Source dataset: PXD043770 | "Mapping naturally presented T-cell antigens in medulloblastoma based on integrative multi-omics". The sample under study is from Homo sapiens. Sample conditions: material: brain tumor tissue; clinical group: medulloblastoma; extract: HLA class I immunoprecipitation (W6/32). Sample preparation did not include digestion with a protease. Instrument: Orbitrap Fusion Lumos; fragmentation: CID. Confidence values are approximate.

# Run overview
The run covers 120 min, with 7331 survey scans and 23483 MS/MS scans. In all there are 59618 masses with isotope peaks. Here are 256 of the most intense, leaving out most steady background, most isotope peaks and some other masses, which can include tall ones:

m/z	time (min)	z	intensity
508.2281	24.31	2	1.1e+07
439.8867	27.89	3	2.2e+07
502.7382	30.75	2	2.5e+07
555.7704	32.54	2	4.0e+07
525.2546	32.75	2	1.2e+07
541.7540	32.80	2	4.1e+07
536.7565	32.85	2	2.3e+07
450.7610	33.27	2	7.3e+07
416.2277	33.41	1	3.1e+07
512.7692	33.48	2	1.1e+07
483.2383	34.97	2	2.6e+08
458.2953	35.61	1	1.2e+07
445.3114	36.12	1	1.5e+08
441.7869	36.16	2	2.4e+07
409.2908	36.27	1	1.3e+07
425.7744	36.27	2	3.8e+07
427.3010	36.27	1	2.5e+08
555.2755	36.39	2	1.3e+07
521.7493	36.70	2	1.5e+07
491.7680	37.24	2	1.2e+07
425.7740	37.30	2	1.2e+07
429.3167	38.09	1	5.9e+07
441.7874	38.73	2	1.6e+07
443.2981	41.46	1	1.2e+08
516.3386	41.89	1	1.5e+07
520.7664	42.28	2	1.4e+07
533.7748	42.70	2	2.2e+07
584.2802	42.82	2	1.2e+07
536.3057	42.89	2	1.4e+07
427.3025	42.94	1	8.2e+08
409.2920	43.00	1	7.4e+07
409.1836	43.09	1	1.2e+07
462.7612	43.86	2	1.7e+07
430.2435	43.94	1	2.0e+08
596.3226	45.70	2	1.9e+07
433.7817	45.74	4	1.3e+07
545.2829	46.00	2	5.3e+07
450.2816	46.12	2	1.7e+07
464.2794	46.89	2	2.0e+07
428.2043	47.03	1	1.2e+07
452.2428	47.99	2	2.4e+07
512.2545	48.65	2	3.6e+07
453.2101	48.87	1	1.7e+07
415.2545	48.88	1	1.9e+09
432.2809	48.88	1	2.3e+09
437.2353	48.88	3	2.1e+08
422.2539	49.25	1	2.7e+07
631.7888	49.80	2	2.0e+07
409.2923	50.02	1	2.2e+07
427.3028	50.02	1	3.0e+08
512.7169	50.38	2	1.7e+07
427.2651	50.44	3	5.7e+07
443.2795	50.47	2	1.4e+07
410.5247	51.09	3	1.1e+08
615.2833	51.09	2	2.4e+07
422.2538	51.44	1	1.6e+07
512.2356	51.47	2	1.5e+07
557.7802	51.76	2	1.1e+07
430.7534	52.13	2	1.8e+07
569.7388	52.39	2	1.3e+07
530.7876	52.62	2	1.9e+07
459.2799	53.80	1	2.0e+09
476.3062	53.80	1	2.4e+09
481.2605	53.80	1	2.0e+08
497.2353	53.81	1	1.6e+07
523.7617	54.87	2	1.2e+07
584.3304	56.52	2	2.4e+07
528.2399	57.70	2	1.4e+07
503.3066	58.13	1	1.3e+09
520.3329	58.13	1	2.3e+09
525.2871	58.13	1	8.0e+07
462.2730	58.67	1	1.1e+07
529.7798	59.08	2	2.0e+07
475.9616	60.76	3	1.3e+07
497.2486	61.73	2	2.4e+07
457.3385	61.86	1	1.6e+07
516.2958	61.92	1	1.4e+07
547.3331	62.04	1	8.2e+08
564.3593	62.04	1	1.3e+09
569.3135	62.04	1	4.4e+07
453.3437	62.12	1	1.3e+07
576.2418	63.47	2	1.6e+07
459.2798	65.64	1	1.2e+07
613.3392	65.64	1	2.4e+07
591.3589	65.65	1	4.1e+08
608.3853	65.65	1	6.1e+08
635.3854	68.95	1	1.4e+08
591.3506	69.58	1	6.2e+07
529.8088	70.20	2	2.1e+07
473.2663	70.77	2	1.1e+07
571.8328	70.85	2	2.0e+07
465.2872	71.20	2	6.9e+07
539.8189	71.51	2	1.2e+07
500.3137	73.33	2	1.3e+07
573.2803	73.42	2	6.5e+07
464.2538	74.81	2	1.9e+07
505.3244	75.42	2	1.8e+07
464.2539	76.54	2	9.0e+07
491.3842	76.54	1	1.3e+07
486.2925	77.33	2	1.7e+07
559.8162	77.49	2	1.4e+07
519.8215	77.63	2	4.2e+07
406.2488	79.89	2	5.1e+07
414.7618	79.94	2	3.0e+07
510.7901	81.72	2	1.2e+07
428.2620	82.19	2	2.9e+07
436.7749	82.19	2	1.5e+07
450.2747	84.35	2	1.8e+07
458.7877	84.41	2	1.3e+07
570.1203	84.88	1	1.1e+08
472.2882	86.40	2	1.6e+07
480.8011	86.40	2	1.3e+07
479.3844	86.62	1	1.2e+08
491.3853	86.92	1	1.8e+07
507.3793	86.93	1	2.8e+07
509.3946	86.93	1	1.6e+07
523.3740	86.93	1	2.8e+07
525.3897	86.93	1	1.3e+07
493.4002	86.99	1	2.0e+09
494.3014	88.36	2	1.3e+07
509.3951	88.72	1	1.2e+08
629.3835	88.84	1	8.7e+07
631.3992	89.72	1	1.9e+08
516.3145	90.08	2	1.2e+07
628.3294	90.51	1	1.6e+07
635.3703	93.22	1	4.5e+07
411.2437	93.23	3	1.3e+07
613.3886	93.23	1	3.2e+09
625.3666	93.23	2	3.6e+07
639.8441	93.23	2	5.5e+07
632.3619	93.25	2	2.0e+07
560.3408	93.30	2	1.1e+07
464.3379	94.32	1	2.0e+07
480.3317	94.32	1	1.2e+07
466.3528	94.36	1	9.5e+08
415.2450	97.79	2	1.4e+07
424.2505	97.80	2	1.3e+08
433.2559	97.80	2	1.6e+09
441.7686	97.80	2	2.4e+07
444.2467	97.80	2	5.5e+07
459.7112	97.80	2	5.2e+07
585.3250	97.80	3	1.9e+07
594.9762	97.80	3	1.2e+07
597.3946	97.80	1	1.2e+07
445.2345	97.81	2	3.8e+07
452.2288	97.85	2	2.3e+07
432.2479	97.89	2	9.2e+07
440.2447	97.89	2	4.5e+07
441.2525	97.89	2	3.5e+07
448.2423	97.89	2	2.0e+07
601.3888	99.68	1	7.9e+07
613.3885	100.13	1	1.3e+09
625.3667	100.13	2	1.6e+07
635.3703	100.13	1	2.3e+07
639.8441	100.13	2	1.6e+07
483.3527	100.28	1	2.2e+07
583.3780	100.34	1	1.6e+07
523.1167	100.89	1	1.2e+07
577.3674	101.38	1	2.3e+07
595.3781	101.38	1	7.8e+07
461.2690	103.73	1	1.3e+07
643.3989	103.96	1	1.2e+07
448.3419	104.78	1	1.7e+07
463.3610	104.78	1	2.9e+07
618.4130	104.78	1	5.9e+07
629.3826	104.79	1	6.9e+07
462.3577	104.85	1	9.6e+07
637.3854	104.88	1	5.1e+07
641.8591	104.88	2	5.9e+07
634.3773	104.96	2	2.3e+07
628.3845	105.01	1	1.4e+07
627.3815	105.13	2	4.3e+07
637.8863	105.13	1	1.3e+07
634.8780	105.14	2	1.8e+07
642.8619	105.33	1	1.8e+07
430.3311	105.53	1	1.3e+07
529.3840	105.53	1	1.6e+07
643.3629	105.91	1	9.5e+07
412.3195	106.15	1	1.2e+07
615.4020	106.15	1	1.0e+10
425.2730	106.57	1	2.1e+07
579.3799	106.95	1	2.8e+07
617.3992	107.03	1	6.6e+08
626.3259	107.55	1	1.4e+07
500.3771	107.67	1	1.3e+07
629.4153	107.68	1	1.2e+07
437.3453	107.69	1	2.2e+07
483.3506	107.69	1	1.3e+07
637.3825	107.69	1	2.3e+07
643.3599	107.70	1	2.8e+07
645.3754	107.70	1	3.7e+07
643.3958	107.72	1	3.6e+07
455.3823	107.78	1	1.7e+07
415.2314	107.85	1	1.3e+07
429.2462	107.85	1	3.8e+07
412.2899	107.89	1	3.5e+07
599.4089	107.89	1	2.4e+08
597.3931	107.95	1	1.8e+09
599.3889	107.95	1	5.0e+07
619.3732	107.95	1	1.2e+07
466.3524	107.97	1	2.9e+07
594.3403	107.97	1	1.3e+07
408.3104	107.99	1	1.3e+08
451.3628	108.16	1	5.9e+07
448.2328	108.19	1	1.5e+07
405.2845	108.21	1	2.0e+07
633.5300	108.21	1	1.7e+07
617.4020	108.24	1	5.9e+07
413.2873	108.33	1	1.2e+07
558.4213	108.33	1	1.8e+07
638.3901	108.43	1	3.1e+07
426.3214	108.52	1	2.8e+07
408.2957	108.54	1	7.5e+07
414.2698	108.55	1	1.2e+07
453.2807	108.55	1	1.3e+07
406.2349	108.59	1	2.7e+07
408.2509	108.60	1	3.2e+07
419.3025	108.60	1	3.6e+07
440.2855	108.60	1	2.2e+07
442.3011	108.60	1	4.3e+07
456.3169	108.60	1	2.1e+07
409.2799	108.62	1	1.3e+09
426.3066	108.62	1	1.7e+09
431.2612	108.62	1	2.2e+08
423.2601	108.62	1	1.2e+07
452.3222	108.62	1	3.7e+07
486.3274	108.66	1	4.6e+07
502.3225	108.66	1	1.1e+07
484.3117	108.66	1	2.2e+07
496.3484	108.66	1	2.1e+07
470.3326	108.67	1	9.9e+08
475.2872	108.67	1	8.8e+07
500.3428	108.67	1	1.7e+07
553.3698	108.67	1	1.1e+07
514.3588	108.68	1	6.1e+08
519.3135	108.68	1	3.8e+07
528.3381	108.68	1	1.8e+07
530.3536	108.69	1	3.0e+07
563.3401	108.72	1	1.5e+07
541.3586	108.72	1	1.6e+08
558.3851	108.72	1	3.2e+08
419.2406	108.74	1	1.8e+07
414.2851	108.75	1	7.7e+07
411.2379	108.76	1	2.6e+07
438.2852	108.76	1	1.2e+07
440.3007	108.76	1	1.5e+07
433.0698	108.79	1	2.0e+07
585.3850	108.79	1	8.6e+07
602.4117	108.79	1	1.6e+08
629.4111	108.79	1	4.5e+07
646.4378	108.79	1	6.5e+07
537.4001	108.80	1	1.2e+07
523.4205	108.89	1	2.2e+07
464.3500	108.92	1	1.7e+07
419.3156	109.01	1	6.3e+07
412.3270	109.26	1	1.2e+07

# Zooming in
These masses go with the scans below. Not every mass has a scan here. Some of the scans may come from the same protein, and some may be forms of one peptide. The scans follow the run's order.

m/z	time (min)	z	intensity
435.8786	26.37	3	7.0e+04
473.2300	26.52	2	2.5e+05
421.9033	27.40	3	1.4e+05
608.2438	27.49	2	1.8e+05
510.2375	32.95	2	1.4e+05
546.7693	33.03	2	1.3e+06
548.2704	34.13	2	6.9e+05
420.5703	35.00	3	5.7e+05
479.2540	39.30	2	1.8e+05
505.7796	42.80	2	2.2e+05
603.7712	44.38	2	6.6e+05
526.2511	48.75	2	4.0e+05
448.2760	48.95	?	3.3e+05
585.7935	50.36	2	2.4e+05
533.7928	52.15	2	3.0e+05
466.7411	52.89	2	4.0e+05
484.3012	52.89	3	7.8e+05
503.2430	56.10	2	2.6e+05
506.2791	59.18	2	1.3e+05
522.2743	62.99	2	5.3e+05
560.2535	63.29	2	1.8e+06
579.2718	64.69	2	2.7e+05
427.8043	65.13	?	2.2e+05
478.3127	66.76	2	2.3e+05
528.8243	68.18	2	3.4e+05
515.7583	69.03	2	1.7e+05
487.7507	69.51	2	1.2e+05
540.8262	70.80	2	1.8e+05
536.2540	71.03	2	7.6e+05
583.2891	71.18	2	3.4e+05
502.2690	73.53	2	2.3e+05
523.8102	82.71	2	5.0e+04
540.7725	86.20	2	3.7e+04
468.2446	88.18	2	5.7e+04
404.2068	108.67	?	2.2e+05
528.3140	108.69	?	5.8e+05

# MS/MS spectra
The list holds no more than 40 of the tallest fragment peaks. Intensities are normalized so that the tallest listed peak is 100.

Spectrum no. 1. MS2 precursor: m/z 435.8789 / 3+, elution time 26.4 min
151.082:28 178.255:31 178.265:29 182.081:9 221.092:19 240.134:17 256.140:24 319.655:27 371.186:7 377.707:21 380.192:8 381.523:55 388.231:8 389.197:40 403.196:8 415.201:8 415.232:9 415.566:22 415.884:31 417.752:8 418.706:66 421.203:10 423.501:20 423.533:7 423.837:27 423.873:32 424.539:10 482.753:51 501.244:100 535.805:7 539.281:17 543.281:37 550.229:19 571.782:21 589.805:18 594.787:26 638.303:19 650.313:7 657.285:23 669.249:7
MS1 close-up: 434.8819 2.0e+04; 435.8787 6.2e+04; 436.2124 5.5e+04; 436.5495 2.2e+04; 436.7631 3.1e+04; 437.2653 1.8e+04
Candidate sequences: {"(-17.03)-QTEKPTHYRY": 0.99}
Source protein: Putative E3 ubiquitin-protein ligase UNKL (UNKL, Q9H9P5)
Marked peaks: y(1) +Y = 182.081, y(3) +YR = 501.244, y(4) +H = 638.303, y(4)++ = 319.655, y(6)++ +PT = 418.706, y(7)++ +K = 482.753, b(7)++ = 403.196, b(6)-H2O = 650.313

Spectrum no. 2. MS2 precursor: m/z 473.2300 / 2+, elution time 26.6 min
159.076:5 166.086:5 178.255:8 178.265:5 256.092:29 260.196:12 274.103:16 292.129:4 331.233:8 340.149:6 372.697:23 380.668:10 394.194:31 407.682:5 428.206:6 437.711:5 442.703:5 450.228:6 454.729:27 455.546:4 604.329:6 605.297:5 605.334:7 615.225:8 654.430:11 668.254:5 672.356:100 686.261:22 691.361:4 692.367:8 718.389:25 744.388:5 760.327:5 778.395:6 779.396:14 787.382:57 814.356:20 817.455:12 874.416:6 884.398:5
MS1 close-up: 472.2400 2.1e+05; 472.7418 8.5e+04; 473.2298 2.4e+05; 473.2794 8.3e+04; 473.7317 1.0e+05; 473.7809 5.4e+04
Candidate sequences: {"ASDPDEAKL": 0.99}
Source protein: Protein flightless-1 homolog (FLII, Q13045)
Marked peaks: y(2) +KL = 260.196, y(3) +A = 331.233, y(6) +PDE = 672.356, y(7) +D = 787.382, y(7)++ = 394.194, y(8) +S = 874.416, y(8)++ = 437.711, b(2) +AS = 159.076, b(3) +D = 274.103, b(6) +PDE = 615.225, b(7) +A = 686.261, b(8) +K = 814.356, b(8)++ = 407.682, b(3)-H2O = 256.092, b(7)-H2O = 668.254
Further peaks fit a co-eluting peptide: KSSTTVSSF/2 at m/z 472.24, with y(1) = 166.086, y(3) = 340.149, b(6) = 604.329, b(7) = 691.361, b(8) = 778.395

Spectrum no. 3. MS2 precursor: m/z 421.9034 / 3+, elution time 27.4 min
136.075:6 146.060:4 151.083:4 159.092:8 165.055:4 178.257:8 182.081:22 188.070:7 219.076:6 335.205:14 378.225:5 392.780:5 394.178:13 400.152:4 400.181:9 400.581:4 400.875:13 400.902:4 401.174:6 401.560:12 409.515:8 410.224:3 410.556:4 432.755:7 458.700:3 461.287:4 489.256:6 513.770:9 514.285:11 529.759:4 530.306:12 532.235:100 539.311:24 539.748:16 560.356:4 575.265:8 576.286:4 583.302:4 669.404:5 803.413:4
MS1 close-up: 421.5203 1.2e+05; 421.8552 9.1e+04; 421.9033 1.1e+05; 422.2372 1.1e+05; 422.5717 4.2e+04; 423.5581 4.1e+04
Candidate sequences: {"RGFQSQVKKW": 0.90}
Source protein: Ribosomal RNA-processing protein 8 (RRP8, O43159)
Marked peaks: y(3) +KKW = 461.287, y(4) +V = 560.356, b(4) = 489.256, b(5) +S = 576.286, b(7) +QV = 803.413, b(9)++ +KK = 530.306, immonium W = 159.092

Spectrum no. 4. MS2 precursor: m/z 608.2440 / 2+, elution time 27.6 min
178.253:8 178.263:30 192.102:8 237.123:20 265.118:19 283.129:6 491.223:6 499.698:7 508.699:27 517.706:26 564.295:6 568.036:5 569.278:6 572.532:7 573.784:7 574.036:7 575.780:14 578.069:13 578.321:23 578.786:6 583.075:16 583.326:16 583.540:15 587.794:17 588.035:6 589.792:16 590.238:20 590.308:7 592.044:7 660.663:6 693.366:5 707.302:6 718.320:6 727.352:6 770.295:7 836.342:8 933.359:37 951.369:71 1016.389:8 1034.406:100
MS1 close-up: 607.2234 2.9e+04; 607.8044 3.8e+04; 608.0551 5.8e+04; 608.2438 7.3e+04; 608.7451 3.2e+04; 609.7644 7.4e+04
Candidate sequences: {"YTDESEHATY": 0.99}
Source protein: Anoctamin-3 (ANO3, Q9BYT9)
Marked peaks: y(2) +TY = 283.129, y(4) +HA = 491.223, y(6) +SE = 707.302, y(7) +E = 836.342, y(8) +D = 951.369, b(2) +YT = 265.118, b(8) = 933.359, b(9) +T = 1034.406, b(9)++ = 517.706, b(9)-H2O = 1016.389, b(9)-H2O++ = 508.699, a(2) = 237.123

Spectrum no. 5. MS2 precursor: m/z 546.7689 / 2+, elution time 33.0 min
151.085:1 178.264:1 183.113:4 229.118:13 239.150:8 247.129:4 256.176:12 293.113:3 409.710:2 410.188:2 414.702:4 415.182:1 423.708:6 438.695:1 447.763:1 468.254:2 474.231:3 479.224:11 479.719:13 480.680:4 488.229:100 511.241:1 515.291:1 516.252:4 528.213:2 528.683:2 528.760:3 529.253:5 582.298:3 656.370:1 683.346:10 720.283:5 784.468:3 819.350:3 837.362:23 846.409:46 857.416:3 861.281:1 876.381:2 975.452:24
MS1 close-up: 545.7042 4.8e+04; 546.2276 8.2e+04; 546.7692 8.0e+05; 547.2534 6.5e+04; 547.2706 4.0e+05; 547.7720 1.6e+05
Candidate sequences: {"VRPDNTYEV": 0.99}
Source protein: Calreticulin (CALR, P27797)
Marked peaks: y(2) +EV = 247.129, y(3) +Y = 410.188, y(4) +T = 511.241, y(7) +PDN = 837.362, b(2) +VR = 256.176, b(4) +PD = 468.254, b(5) +N = 582.298, b(6) +T = 683.346, b(7) +Y = 846.409, b(7)++ = 423.708, b(8) +E = 975.452, b(8)++ = 488.229, y(2)-H2O = 229.118, y(7)-H2O = 819.350, b(2)-NH3 = 239.150, b(7)-H2O++ = 414.702, b(8)-H2O++ = 479.224, b(8)-NH3++ = 479.719, int(YE) = 293.113, int(PDNTYE) = 720.283

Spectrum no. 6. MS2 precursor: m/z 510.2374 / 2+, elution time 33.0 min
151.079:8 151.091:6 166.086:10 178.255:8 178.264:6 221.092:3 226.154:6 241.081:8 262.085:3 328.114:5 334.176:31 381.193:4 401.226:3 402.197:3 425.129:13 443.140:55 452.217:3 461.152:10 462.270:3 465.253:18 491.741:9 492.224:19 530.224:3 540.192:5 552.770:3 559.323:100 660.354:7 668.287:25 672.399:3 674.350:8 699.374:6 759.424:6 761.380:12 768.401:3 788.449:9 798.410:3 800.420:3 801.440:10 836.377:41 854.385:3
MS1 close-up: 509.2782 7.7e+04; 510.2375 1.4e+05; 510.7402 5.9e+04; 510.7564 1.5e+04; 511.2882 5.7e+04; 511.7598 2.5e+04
Candidate sequences: {"EESDPKPAF": 0.99}
Source protein: Volume-regulated anion channel subunit LRRC8A (LRRC8A, Q8IWT6)
Marked peaks: y(1) +F = 166.086, y(3) +PA = 334.176, y(4) +K = 462.270, y(5) +P = 559.323, y(6) +D = 674.350, y(7) +S = 761.380, y(7)++ = 381.193, b(4) = 461.152, b(8) = 854.385, b(2)-H2O = 241.081, b(3)-H2O = 328.114, b(4)-H2O = 443.140, b(5)-H2O = 540.192, b(6)-H2O = 668.287, b(8)-H2O = 836.377, int(PK) = 226.154

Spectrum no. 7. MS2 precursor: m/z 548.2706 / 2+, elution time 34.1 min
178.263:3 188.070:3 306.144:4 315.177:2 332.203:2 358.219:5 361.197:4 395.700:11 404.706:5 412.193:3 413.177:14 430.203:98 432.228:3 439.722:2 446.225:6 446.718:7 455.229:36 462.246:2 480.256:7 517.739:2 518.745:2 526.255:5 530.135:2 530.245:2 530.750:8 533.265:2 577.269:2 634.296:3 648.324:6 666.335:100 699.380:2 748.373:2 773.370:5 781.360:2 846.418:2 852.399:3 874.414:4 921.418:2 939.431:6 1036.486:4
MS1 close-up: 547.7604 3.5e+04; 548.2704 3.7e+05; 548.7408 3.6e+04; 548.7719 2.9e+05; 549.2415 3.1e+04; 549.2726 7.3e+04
Candidate sequences: {"RSADFGRTW": 0.99}
Source protein: Laminin subunit beta-2 (LAMB2, P55268)
Marked peaks: y(2) +TW = 306.144, y(3) +R = 462.246, y(5) +FG = 666.335, y(6) +D = 781.360, y(7) +A = 852.399, y(8) +S = 939.431, b(3) +RSA = 315.177, b(4) +D = 430.203, b(5) +F = 577.269, b(6) +G = 634.296, b(7)++ +R = 395.700, b(8)++ +T = 446.225, y(5)-H2O = 648.324, y(8)-H2O = 921.418, b(4)-H2O = 412.193, b(4)-NH3 = 413.177, b(7)-NH3 = 773.370, b(8)-NH3 = 874.414, int(FGR) = 361.197

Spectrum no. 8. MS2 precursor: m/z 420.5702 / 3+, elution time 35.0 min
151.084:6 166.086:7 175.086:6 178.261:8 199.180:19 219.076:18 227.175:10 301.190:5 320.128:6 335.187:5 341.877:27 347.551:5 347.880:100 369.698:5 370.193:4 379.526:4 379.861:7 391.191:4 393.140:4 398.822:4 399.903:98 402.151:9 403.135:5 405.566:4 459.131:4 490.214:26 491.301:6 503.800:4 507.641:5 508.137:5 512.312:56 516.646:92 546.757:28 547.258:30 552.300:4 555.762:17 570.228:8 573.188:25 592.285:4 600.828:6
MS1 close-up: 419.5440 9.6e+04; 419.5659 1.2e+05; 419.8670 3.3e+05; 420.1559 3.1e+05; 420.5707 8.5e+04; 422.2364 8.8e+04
Candidate sequences: unassigned

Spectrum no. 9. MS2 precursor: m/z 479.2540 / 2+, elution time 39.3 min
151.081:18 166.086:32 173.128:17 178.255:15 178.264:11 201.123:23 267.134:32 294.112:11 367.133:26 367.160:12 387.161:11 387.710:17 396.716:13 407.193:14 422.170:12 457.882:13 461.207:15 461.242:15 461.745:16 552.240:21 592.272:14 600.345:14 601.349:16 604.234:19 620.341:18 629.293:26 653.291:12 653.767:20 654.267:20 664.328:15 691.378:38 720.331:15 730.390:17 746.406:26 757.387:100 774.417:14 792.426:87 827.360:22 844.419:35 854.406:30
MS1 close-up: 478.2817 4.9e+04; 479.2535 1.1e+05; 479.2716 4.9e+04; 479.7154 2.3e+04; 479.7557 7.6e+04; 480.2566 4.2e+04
Candidate sequences: {"LSKYGAATF": 0.99}
Source protein: Alpha-2-macroglobulin (A2M, P01023)
Marked peaks: y(1) +F = 166.086, y(2) +T = 267.134, y(6) = 629.293, y(7) +K = 757.387, y(8) +S = 844.419, b(2) +LS = 201.123, b(6) = 620.341, b(7) +A = 691.378, b(8) +T = 792.426, b(8)++ = 396.716, b(8)-H2O = 774.417, b(8)-H2O++ = 387.710, a(2) = 173.128

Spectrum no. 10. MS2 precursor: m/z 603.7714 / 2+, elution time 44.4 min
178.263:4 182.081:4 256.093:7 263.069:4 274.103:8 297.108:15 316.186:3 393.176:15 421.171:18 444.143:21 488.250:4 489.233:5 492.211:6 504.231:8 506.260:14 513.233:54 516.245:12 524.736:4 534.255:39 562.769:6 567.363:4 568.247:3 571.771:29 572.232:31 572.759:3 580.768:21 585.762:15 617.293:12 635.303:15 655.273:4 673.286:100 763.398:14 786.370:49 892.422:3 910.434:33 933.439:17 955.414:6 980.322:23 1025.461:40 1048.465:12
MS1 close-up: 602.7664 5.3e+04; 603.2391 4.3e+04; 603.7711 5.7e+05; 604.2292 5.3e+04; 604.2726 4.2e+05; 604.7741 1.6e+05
Candidate sequences: {"ASDFITKM(+15.99)DY": 0.99}
Source protein: Gelsolin (GSN, P06396)
Marked peaks: y(1) +Y = 182.081, y(2) +D = 297.108, y(3) +M(+15.99) = 444.143, y(4) +K = 572.232, y(5) +T = 673.286, y(6) +I = 786.370, y(7) +F = 933.439, y(8) +D = 1048.465, y(8)++ = 524.736, y(9)++ +S = 568.247, b(3) +ASD = 274.103, b(4) +F = 421.171, b(5) +I = 534.255, b(6) +T = 635.303, b(7) +K = 763.398, b(8) +M(+15.99) = 910.434, b(9) +D = 1025.461, b(9)++ = 513.233, y(5)-H2O = 655.273, b(3)-H2O = 256.093, b(5)-H2O = 516.245, b(6)-H2O = 617.293, b(8)-H2O = 892.422, b(9)-H2O++ = 504.231, a(4) = 393.176, a(5) = 506.260, precursor-CH4SO++ = 571.771, int(M(+15.99)D) = 263.069, int(TKM(+15.99)D) = 492.211

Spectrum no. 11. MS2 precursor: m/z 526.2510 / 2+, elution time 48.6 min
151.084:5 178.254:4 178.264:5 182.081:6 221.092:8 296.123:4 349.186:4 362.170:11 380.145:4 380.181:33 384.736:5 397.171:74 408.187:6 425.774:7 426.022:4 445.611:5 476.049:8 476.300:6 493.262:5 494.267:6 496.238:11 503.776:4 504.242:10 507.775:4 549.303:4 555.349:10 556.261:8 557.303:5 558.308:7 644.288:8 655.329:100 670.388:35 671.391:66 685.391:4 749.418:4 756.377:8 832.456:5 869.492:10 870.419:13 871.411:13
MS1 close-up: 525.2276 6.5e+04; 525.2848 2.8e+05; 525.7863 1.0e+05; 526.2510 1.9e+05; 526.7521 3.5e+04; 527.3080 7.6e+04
Candidate sequences: {"LTDPEVTNY": 0.99}
Source protein: Mast/stem cell growth factor receptor Kit (KIT, P10721)
Marked peaks: y(1) +Y = 182.081, y(2) +N = 296.123, y(3) +T = 397.171, y(4) +V = 496.238, b(5) = 556.261, b(6) +V = 655.329, b(7) +T = 756.377, b(8) +N = 870.419, y(3)-NH3 = 380.145
Further peaks fit a co-eluting peptide: RTLGEIPTY/2 at m/z 525.29, with y(3) = 380.181, y(4) = 493.262, b(5) = 557.303, b(6) = 670.388

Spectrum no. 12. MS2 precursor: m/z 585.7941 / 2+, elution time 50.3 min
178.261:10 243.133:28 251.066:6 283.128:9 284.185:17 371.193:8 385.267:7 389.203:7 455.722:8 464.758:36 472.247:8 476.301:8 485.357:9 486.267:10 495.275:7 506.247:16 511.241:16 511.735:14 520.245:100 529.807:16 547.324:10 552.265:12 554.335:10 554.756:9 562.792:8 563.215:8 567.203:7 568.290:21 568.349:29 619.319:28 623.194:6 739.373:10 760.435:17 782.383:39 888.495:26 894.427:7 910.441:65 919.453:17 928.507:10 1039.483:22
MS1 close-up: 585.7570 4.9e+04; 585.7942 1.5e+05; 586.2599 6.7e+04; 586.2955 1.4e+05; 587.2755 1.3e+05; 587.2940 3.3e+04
Candidate sequences: {"VRSEFYQEL": 0.99}
Source protein: Regulator of G-protein signaling 5 (RGS5, O15539)
Marked peaks: y(3) +QEL = 389.203, y(4) +Y = 552.265, b(4) = 472.247, b(5) +F = 619.319, b(6) +Y = 782.383, b(7) +Q = 910.441, b(7)++ = 455.722, b(8) +E = 1039.483, b(8)++ = 520.245, y(2)-H2O = 243.133, y(3)-H2O = 371.193, b(8)-H2O++ = 511.241, b(8)-NH3++ = 511.735

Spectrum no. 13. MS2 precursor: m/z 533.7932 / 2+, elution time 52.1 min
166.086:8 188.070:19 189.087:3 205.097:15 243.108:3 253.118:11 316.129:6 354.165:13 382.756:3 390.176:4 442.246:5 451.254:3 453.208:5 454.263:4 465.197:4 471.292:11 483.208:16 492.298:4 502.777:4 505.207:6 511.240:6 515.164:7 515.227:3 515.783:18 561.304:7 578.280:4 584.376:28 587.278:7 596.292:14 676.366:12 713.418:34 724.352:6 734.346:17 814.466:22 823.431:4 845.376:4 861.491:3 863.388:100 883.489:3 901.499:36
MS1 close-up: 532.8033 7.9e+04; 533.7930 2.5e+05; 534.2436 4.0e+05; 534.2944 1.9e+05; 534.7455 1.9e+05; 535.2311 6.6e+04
Candidate sequences: {"KTLQLETSF": 0.99}
Source protein: Rapamycin-insensitive companion of mTOR (RICTOR, Q6R327)
Marked peaks: y(1) +F = 166.086, y(2) +S = 253.118, y(3) +T = 354.165, y(4) +E = 483.208, y(5) +L = 596.292, y(6) +Q = 724.352, b(4) = 471.292, b(5) +L = 584.376, b(6) +E = 713.418, b(7) +T = 814.466, b(8) +S = 901.499, b(8)++ = 451.254, y(4)-H2O = 465.197, y(5)-H2O = 578.280, b(4)-NH3 = 454.263, b(8)-H2O = 883.489, b(8)-H2O++ = 442.246, int(TS) = 189.087

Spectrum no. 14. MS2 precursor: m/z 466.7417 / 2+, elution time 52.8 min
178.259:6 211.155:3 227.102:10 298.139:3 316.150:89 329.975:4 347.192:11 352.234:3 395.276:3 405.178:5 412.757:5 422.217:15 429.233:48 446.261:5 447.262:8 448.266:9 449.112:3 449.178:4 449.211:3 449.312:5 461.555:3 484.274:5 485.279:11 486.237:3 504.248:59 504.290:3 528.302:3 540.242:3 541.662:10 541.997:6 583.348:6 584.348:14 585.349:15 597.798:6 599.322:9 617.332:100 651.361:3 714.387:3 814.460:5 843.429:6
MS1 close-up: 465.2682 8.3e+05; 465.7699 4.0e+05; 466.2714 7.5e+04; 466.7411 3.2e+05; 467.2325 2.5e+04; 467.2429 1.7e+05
Candidate sequences: {"SM(+15.99)AVVIPEA": 0.99}
Source protein: SEC14-like protein 1 (SEC14L1, Q92503)
Marked peaks: y(3) +PEA = 316.150, y(4) +I = 429.233, y(5) +V = 528.302, b(4) = 405.178, b(5) +V = 504.248, b(6) +I = 617.332, b(7) +P = 714.387, b(8) +E = 843.429, y(3)-H2O = 298.139, b(5)-H2O = 486.237, b(6)-H2O = 599.322, int(PE) = 227.102
Further peaks fit a co-eluting peptide: VVDAVVTQV/2 at m/z 465.27, with y(3) = 347.192, y(4) = 446.261, b(5) = 484.274, b(6) = 583.348

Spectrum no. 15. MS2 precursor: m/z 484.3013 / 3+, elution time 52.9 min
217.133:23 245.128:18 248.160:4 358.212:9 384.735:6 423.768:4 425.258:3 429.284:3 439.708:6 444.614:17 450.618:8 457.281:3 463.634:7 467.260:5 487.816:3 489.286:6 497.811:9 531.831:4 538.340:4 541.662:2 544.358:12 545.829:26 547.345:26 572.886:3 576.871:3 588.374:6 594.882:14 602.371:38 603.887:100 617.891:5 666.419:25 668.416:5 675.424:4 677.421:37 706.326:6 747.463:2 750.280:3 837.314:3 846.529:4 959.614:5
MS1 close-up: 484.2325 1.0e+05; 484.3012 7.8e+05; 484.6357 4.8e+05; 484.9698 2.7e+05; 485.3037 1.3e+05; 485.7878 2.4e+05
Candidate sequences: {"PFLVVRHQLLKT": 0.99}
Source protein: Cytochrome c oxidase subunit 7C, mitochondrial (COX7C, P15954)
Marked peaks: y(2) +KT = 248.160, y(8)++ = 497.811, y(9)++ +V = 547.345, y(10)++ +L = 603.887, y(11)++ +F = 677.421, b(2) +PF = 245.128, b(3) +L = 358.212, b(4) +V = 457.281, b(7)++ +VRH = 425.258, b(8)++ +Q = 489.286, b(9)++ +L = 545.829, b(10)++ +L = 602.371, b(11)++ +K = 666.419, y(10)-H2O++ = 594.882, y(11)-H2O++ = 668.416, b(5)-H2O = 538.340, a(2) = 217.133, a(4) = 429.284

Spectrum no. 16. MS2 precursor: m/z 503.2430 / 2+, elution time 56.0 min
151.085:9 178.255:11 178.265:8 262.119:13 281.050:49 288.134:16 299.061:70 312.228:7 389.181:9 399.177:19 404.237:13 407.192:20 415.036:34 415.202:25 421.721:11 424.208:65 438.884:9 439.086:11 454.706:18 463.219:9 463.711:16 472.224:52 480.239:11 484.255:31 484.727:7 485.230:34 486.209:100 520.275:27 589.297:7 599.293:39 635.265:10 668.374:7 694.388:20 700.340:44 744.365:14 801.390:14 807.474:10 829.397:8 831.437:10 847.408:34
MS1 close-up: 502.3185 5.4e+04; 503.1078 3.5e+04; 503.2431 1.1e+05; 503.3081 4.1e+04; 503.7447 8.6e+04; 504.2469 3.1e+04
Candidate sequences: {"GTFTLSHGW": 0.99}
Source protein: Complement C2 (C2, P06681)
Marked peaks: y(2) +GW = 262.119, y(3) +H = 399.177, y(4) +S = 486.209, y(5) +L = 599.293, y(6) +T = 700.340, y(7) +F = 847.408, y(7)++ = 424.208, b(4) = 407.192, b(5) +L = 520.275, b(7) +SH = 744.365, b(8) +G = 801.390, y(7)-H2O = 829.397, y(7)-H2O++ = 415.202, b(3)-H2O = 288.134, b(4)-H2O = 389.181, b(6)-H2O = 589.297

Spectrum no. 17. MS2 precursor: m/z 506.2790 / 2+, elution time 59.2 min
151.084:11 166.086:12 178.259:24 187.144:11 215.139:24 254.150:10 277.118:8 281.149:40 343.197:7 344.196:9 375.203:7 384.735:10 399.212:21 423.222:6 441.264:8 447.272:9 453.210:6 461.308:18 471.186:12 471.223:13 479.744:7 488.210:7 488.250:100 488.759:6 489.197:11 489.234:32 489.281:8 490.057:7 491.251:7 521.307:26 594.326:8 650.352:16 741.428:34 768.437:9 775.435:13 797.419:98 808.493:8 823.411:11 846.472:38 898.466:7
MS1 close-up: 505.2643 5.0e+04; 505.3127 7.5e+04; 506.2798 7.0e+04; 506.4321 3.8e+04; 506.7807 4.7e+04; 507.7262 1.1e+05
Candidate sequences: {"ITFEGKVAF": 0.99}
Source protein: Contactin-associated protein 1 (CNTNAP1, P78357)
Marked peaks: y(1) +F = 166.086, y(5) = 521.307, y(6) +E = 650.352, y(7) +F = 797.419, y(7)++ = 399.212, y(8) +T = 898.466, b(2) +IT = 215.139, b(4) +FE = 491.251, b(7) +GKV = 775.435, b(8) +A = 846.472, b(3)-H2O = 344.196, a(2) = 187.144

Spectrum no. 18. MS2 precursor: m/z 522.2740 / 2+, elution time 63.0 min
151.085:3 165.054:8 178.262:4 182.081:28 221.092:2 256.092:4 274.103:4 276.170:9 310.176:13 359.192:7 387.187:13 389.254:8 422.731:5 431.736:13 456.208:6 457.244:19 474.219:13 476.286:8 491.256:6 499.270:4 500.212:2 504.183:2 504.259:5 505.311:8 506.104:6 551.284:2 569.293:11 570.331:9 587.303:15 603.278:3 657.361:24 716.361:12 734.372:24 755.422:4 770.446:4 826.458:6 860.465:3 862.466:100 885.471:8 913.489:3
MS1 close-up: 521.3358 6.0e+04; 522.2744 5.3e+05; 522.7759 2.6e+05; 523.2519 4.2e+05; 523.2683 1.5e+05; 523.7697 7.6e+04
Candidate sequences: {"GTDLSIFKY": 0.99}
Source protein: Syndetin (VPS50, Q96JG6)
Marked peaks: y(1) +Y = 182.081, y(2) +K = 310.176, y(3) +F = 457.244, y(4) +I = 570.331, y(5) +S = 657.361, y(6) +L = 770.446, y(7) +D = 885.471, b(3) +GTD = 274.103, b(4) +L = 387.187, b(5) +S = 474.219, b(6) +I = 587.303, b(7) +F = 734.372, b(8) +K = 862.466, b(8)++ = 431.736, b(3)-H2O = 256.092, b(5)-H2O = 456.208, b(6)-H2O = 569.293, b(7)-H2O = 716.361, b(8)-H2O++ = 422.731, a(4) = 359.192, int(FK) = 276.170, int(IFK) = 389.254, int(SIFK) = 476.286

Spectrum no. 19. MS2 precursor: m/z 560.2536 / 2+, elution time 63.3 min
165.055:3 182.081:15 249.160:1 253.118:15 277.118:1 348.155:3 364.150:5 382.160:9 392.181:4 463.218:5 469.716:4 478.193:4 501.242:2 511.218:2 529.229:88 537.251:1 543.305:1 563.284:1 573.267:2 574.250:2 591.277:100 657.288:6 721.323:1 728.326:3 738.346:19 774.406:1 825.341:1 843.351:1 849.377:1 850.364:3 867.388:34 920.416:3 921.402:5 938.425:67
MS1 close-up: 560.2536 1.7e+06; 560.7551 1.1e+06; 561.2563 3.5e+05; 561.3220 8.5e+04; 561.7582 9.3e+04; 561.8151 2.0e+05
Candidate sequences: {"YIDAQFEAY": 0.99}
Source protein: Septin-11 (SEPTIN11, Q9NVA2) (or a close relative)
Marked peaks: y(1) +Y = 182.081, y(2) +A = 253.118, y(3) +E = 382.160, y(4) +F = 529.229, y(5) +Q = 657.288, y(6) +A = 728.326, y(7) +D = 843.351, b(3) +YID = 392.181, b(4) +A = 463.218, b(5) +Q = 591.277, b(6) +F = 738.346, b(7) +E = 867.388, b(8) +A = 938.425, y(3)-H2O = 364.150, y(4)-H2O = 511.218, y(7)-H2O = 825.341, b(5)-H2O = 573.267, b(5)-NH3 = 574.250, b(6)-NH3 = 721.323, b(7)-H2O = 849.377, b(7)-NH3 = 850.364, b(8)-H2O = 920.416, b(8)-NH3 = 921.402, a(2) = 249.160, a(5) = 563.284, int(FE) = 277.118, int(FEA) = 348.155

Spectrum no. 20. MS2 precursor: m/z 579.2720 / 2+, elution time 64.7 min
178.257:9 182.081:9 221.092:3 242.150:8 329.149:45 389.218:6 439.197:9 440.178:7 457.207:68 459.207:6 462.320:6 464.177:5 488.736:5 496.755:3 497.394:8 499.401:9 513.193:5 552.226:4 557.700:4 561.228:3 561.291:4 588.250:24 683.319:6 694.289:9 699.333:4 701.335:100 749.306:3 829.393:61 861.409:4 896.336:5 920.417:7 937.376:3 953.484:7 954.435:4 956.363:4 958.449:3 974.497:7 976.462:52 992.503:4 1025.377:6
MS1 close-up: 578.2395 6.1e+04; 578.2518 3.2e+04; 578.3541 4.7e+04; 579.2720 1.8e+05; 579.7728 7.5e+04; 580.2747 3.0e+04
Candidate sequences: {"VTEEEIQFY": 0.99}
Source protein: Bifunctional epoxide hydrolase 2 (EPHX2, P34913)
Marked peaks: y(1) +Y = 182.081, y(2) +F = 329.149, y(3) +Q = 457.207, y(5) +EI = 699.333, b(4) = 459.207, b(5) +E = 588.250, b(6) +I = 701.335, b(7) +Q = 829.393, b(8) +F = 976.462, y(3)-H2O = 439.197, y(3)-NH3 = 440.178, b(6)-H2O = 683.319, b(8)-H2O = 958.449, int(IQ) = 242.150, int(IQF) = 389.218

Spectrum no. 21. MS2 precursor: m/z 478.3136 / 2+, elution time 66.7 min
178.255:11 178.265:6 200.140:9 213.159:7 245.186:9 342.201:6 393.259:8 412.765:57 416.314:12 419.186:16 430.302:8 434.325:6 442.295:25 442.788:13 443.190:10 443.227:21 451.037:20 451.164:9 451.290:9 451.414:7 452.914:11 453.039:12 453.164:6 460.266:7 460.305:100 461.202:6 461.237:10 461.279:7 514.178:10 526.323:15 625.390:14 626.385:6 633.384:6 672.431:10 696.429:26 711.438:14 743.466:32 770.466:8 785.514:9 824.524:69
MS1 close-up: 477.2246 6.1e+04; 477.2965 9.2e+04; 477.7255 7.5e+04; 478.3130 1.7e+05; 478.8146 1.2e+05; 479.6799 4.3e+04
Candidate sequences: {"VLAKEIGLL": 0.80, "anything else": 0.20}
Marked peaks: y(2) +LL = 245.186, y(6) = 672.431, y(7) +A = 743.466, b(2) +VL = 213.159, b(7) = 711.438, b(8) +L = 824.524, b(8)++ = 412.765, y(5)-H2O = 526.323

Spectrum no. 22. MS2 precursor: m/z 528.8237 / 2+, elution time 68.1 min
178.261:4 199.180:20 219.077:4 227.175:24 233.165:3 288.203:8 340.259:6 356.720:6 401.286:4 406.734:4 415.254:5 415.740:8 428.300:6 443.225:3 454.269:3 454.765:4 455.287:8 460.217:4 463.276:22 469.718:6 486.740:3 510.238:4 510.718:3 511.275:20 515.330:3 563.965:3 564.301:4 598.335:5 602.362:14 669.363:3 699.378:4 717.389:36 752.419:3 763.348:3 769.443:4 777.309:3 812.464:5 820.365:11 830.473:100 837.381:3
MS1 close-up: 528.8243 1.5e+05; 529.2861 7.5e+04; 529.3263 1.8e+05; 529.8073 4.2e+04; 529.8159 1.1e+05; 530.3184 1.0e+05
Candidate sequences: {"LLLDSNIRL": 0.99}
Source protein: ER membrane protein complex subunit 3 (EMC3, Q9P0I2)
Marked peaks: y(2) +RL = 288.203, y(3) +I = 401.286, y(4) +N = 515.330, y(5) +S = 602.362, y(6) +D = 717.389, y(7) +L = 830.473, y(7)++ = 415.740, b(2) +LL = 227.175, b(3) +L = 340.259, b(4) +D = 455.287, b(7) +SNI = 769.443, b(8)++ +R = 463.276, y(6)-H2O = 699.378, y(7)-H2O = 812.464, y(7)-H2O++ = 406.734, b(7)-NH3 = 752.419, b(8)-H2O++ = 454.269, b(8)-NH3++ = 454.765, a(2) = 199.180

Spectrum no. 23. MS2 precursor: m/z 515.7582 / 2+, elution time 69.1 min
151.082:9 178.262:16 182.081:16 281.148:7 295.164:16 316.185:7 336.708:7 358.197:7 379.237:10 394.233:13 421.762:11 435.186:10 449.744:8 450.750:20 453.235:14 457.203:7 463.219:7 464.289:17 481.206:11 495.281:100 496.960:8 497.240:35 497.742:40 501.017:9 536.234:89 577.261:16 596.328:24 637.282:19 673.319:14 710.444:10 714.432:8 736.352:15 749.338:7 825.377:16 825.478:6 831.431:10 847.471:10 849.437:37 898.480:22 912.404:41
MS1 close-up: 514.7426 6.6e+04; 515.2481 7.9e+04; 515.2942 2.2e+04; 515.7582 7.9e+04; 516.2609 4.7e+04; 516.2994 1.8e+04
Candidate sequences: {"GTEFTTVLY": 0.95}
Source protein: Tumor protein 63 (TP63, Q9H3D4)
Marked peaks: y(1) +Y = 182.081, y(2) +L = 295.164, y(3) +V = 394.233, y(4) +T = 495.281, y(5) +T = 596.328, b(4) = 435.186, b(5) +T = 536.234, b(6) +T = 637.282, b(7) +V = 736.352, b(8) +L = 849.437, b(8)-H2O = 831.431

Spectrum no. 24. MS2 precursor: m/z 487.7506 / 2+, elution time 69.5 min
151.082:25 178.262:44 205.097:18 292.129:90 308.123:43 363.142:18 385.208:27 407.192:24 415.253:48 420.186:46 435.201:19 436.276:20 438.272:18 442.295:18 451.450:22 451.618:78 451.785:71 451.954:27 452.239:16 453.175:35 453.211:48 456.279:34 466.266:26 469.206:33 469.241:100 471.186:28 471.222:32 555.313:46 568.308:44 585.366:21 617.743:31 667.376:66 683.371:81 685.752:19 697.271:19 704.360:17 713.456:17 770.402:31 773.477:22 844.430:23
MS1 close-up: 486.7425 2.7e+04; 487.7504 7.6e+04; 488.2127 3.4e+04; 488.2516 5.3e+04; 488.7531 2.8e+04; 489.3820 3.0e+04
Candidate sequences: {"VGLDVAQSW": 0.85, "anything else": 0.15}
Source protein: Serine/threonine-protein kinase D3 (PRKD3, O94806)
Marked peaks: y(1) +W = 205.097, y(2) +S = 292.129, y(3) +Q = 420.186, b(4) = 385.208, b(6) +VA = 555.313, b(7) +Q = 683.371, b(8) +S = 770.402, b(5)-H2O = 466.266

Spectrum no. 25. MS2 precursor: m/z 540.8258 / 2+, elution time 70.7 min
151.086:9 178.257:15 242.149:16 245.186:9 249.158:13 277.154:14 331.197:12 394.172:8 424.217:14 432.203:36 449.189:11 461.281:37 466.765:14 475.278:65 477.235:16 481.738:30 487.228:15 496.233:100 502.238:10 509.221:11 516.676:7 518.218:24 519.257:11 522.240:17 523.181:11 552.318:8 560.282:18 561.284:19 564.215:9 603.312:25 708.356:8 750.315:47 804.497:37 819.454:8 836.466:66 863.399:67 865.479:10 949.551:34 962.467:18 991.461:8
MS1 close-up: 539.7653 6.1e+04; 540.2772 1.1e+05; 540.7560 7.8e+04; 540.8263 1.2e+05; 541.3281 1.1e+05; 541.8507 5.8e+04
Candidate sequences: {"YLFKGNILL": 0.99}
Source protein: Thioredoxin domain-containing protein 16 (TXNDC16, Q9P2K2)
Marked peaks: y(2) +LL = 245.186, y(7) = 804.497, b(2) +YL = 277.154, b(4) +FK = 552.318, b(7) +GNI = 836.466, b(8) +L = 949.551, b(8)++ = 475.278, b(8)-NH3++ = 466.765, a(2) = 249.158

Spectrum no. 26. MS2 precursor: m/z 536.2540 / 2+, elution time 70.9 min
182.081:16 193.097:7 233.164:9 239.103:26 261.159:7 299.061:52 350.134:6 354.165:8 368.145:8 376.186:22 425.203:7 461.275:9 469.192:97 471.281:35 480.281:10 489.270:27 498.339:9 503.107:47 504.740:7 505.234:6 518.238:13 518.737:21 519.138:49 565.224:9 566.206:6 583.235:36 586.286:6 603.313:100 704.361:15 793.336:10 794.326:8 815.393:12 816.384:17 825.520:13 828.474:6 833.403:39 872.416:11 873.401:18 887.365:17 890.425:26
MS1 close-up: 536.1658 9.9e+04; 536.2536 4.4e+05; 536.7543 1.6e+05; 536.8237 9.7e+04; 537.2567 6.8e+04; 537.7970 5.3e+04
Candidate sequences: {"FLDLNTEGY": 0.99}
Source protein: Leucine-rich repeat serine/threonine-protein kinase 2 (LRRK2, Q5S007)
Marked peaks: y(1) +Y = 182.081, y(2) +G = 239.103, y(3) +E = 368.145, y(4) +T = 469.192, y(5) +N = 583.235, b(2) +FL = 261.159, b(3) +D = 376.186, b(4) +L = 489.270, b(5) +N = 603.313, b(6) +T = 704.361, b(7) +E = 833.403, b(8) +G = 890.425, y(3)-H2O = 350.134, y(5)-H2O = 565.224, y(5)-NH3 = 566.206, y(7)-H2O = 793.336, y(7)-NH3 = 794.326, b(5)-NH3 = 586.286, b(7)-H2O = 815.393, b(7)-NH3 = 816.384, b(8)-H2O = 872.416, b(8)-NH3 = 873.401, a(2) = 233.164, a(4) = 461.275

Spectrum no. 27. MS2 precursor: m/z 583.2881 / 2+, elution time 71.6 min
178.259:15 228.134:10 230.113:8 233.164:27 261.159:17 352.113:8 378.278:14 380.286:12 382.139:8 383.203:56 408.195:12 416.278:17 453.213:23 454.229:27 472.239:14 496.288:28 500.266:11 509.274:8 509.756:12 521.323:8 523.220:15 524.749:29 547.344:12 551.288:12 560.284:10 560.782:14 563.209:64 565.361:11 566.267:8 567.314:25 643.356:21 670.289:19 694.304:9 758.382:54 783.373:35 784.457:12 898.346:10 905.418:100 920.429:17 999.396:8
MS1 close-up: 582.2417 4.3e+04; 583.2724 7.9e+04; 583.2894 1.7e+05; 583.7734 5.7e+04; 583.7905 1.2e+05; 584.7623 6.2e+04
Candidate sequences: {"FLM(+15.99)DFIHQV": 0.99}
Source protein: Nuclear pore complex protein Nup133 (NUP133, Q8WUM0)
Marked peaks: y(3) +HQV = 383.203, y(4) +I = 496.288, y(5) +F = 643.356, y(6) +D = 758.382, y(7) +M(+15.99) = 905.418, y(7)++ = 453.213, y(8)++ +L = 509.756, b(2) +FL = 261.159, b(3) +M(+15.99) = 408.195, b(4) +D = 523.220, b(5) +F = 670.289, b(6) +I = 783.373, b(7) +H = 920.429, b(8)++ +Q = 524.749, y(2)-H2O = 228.134, a(2) = 233.164, precursor-CH4SO++ = 551.288

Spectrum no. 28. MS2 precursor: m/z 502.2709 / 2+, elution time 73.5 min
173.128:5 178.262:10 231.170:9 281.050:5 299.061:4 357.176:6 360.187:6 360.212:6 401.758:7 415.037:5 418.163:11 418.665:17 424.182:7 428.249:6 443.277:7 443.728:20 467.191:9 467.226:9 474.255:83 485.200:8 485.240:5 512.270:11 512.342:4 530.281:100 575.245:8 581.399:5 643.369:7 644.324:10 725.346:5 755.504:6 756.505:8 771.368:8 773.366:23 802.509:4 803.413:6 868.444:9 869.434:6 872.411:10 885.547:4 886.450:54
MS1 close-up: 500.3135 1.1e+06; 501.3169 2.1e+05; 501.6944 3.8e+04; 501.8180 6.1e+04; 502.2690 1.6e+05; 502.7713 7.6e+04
Candidate sequences: {"SLTDINELV": 0.95}
Source protein: Laminin subunit beta-2 (LAMB2, P55268)
Marked peaks: y(2) +LV = 231.170, y(3) +E = 360.212, y(4) +N = 474.255, y(7) +TDI = 803.413, b(5) = 530.281, b(6) +N = 644.324, b(7) +E = 773.366, b(8) +L = 886.450, b(5)-H2O = 512.270, b(8)-H2O = 868.444, a(2) = 173.128, int(INE) = 357.176

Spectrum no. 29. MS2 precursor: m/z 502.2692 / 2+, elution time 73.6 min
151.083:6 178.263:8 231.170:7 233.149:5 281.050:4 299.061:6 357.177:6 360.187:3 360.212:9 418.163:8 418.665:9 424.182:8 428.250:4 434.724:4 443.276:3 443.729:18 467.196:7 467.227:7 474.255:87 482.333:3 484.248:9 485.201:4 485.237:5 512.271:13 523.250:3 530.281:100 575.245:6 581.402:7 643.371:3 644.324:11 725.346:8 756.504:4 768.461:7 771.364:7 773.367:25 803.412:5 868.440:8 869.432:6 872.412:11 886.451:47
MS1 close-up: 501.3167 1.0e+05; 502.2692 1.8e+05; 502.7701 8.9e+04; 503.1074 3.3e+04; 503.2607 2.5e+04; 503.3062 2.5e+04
Same precursor as scan 28 and at about the same time. Shared peaks include scan 28's b(5), b(6), b(7), b(8), y(2), y(3), y(4) and y(7).
Candidate sequences: {"SLTDINELV": 0.98}
Source protein: Laminin subunit beta-2 (LAMB2, P55268)
Marked peaks: y(2) +LV = 231.170, y(3) +E = 360.212, y(4) +N = 474.255, y(7) +TDI = 803.412, b(5) = 530.281, b(6) +N = 644.324, b(7) +E = 773.367, b(8) +L = 886.451, b(5)-H2O = 512.271, b(8)-H2O = 868.440, int(INE) = 357.177

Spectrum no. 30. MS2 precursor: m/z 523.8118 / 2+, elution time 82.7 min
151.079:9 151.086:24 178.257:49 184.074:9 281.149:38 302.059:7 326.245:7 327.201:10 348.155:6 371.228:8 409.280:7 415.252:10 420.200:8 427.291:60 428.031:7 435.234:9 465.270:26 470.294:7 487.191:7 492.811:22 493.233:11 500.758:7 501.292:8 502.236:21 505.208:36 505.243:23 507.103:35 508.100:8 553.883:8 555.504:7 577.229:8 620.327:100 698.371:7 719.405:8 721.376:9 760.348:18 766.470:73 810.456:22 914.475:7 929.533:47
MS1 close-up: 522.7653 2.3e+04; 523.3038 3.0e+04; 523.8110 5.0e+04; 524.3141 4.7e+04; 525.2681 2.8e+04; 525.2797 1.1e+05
Candidate sequences: {"VLLTPEIYV": 0.98}
Source protein: Ubiquitin conjugation factor E4 A (UBE4A, Q14139)
Marked peaks: y(2) +YV = 281.149, y(5) +PEI = 620.327, y(6) +T = 721.376, b(3) +VLL = 326.245, b(4) +T = 427.291, b(7) +PEI = 766.470, b(8) +Y = 929.533, b(4)-H2O = 409.280

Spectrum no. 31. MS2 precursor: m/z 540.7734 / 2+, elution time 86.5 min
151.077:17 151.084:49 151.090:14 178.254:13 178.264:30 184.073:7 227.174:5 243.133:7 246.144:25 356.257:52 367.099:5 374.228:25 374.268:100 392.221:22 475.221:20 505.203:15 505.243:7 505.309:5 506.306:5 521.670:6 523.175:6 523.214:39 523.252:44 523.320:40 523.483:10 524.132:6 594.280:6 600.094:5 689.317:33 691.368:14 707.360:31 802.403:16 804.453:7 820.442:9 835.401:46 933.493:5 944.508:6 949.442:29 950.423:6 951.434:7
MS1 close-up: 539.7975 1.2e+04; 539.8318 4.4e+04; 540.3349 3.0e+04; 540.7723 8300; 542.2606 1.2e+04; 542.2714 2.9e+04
Candidate sequences: {"M(+15.99)EIIGQFNL": 0.95}
Source protein: Mismatch repair endonuclease PMS2 (PMS2, P54278)
Marked peaks: y(2) +NL = 246.144, y(6) = 691.368, y(7) +I = 804.453, y(8) +E = 933.493, b(7) = 835.401, b(8) +N = 949.442

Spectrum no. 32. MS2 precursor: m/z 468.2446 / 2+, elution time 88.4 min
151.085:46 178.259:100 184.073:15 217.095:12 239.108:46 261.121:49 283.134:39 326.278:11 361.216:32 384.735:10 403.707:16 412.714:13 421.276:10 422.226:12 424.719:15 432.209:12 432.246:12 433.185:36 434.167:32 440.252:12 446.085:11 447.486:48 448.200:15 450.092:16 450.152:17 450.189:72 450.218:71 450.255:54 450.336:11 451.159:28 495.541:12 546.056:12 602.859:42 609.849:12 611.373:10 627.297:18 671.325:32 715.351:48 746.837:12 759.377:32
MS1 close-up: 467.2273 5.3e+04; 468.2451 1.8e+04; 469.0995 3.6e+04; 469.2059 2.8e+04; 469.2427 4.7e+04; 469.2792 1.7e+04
Candidate sequences: unknown

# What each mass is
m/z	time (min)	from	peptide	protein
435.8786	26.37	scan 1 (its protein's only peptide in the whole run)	(-17.03)-QTEKPTHYRY	UNKL (rests on one peptide)
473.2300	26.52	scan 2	ASDPDEAKL	FLII
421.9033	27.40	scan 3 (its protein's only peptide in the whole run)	RGFQSQVKKW	RRP8 (rests on one peptide)
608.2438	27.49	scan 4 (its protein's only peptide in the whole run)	YTDESEHATY	ANO3 (rests on one peptide)
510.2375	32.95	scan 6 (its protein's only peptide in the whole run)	EESDPKPAF	LRRC8A (rests on one peptide)
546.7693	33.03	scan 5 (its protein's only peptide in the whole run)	VRPDNTYEV	CALR (rests on one peptide)
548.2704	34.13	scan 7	RSADFGRTW	LAMB2
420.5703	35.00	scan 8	unlabelled	-
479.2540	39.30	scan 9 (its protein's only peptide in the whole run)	LSKYGAATF	A2M (rests on one peptide)
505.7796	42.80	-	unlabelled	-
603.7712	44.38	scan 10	ASDFITKM(+15.99)DY	GSN
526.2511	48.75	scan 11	LTDPEVTNY	KIT
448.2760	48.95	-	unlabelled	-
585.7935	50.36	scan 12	VRSEFYQEL	RGS5
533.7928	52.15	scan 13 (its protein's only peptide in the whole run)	KTLQLETSF	RICTOR (rests on one peptide)
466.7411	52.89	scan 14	SM(+15.99)AVVIPEA	SEC14L1
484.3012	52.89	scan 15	PFLVVRHQLLKT	COX7C
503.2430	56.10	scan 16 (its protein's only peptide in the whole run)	GTFTLSHGW	C2 (rests on one peptide)
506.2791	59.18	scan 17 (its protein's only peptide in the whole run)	ITFEGKVAF	CNTNAP1 (rests on one peptide)
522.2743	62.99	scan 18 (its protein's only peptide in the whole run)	GTDLSIFKY	VPS50 (rests on one peptide)
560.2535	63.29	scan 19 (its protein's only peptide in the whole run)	YIDAQFEAY	SEPTIN11 (or a close relative) (rests on one peptide)
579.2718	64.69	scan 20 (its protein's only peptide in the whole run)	VTEEEIQFY	EPHX2 (rests on one peptide)
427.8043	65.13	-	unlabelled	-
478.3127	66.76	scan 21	VLAKEIGLL (uncertain)	-
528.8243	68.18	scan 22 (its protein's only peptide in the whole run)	LLLDSNIRL	EMC3 (rests on one peptide)
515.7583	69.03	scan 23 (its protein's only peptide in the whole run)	GTEFTTVLY	TP63 (rests on one peptide)
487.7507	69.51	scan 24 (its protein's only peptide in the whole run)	VGLDVAQSW	PRKD3 (rests on one peptide)
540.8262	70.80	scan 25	YLFKGNILL	TXNDC16
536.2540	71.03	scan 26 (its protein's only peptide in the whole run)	FLDLNTEGY	LRRK2 (rests on one peptide)
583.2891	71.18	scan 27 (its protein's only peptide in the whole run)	FLM(+15.99)DFIHQV	NUP133 (rests on one peptide)
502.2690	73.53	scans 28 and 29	SLTDINELV	LAMB2
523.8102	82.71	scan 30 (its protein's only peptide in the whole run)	VLLTPEIYV	UBE4A (rests on one peptide)
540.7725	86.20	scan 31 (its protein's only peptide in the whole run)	M(+15.99)EIIGQFNL	PMS2 (rests on one peptide)
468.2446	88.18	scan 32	unlabelled	-
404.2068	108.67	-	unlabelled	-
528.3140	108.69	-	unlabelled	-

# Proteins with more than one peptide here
- Scans 7, 28 and 29: 2 peptides of Laminin subunit beta-2 (LAMB2, P55268). These scans cover residues 164-172 and 1401-1409 of its 1798 residues.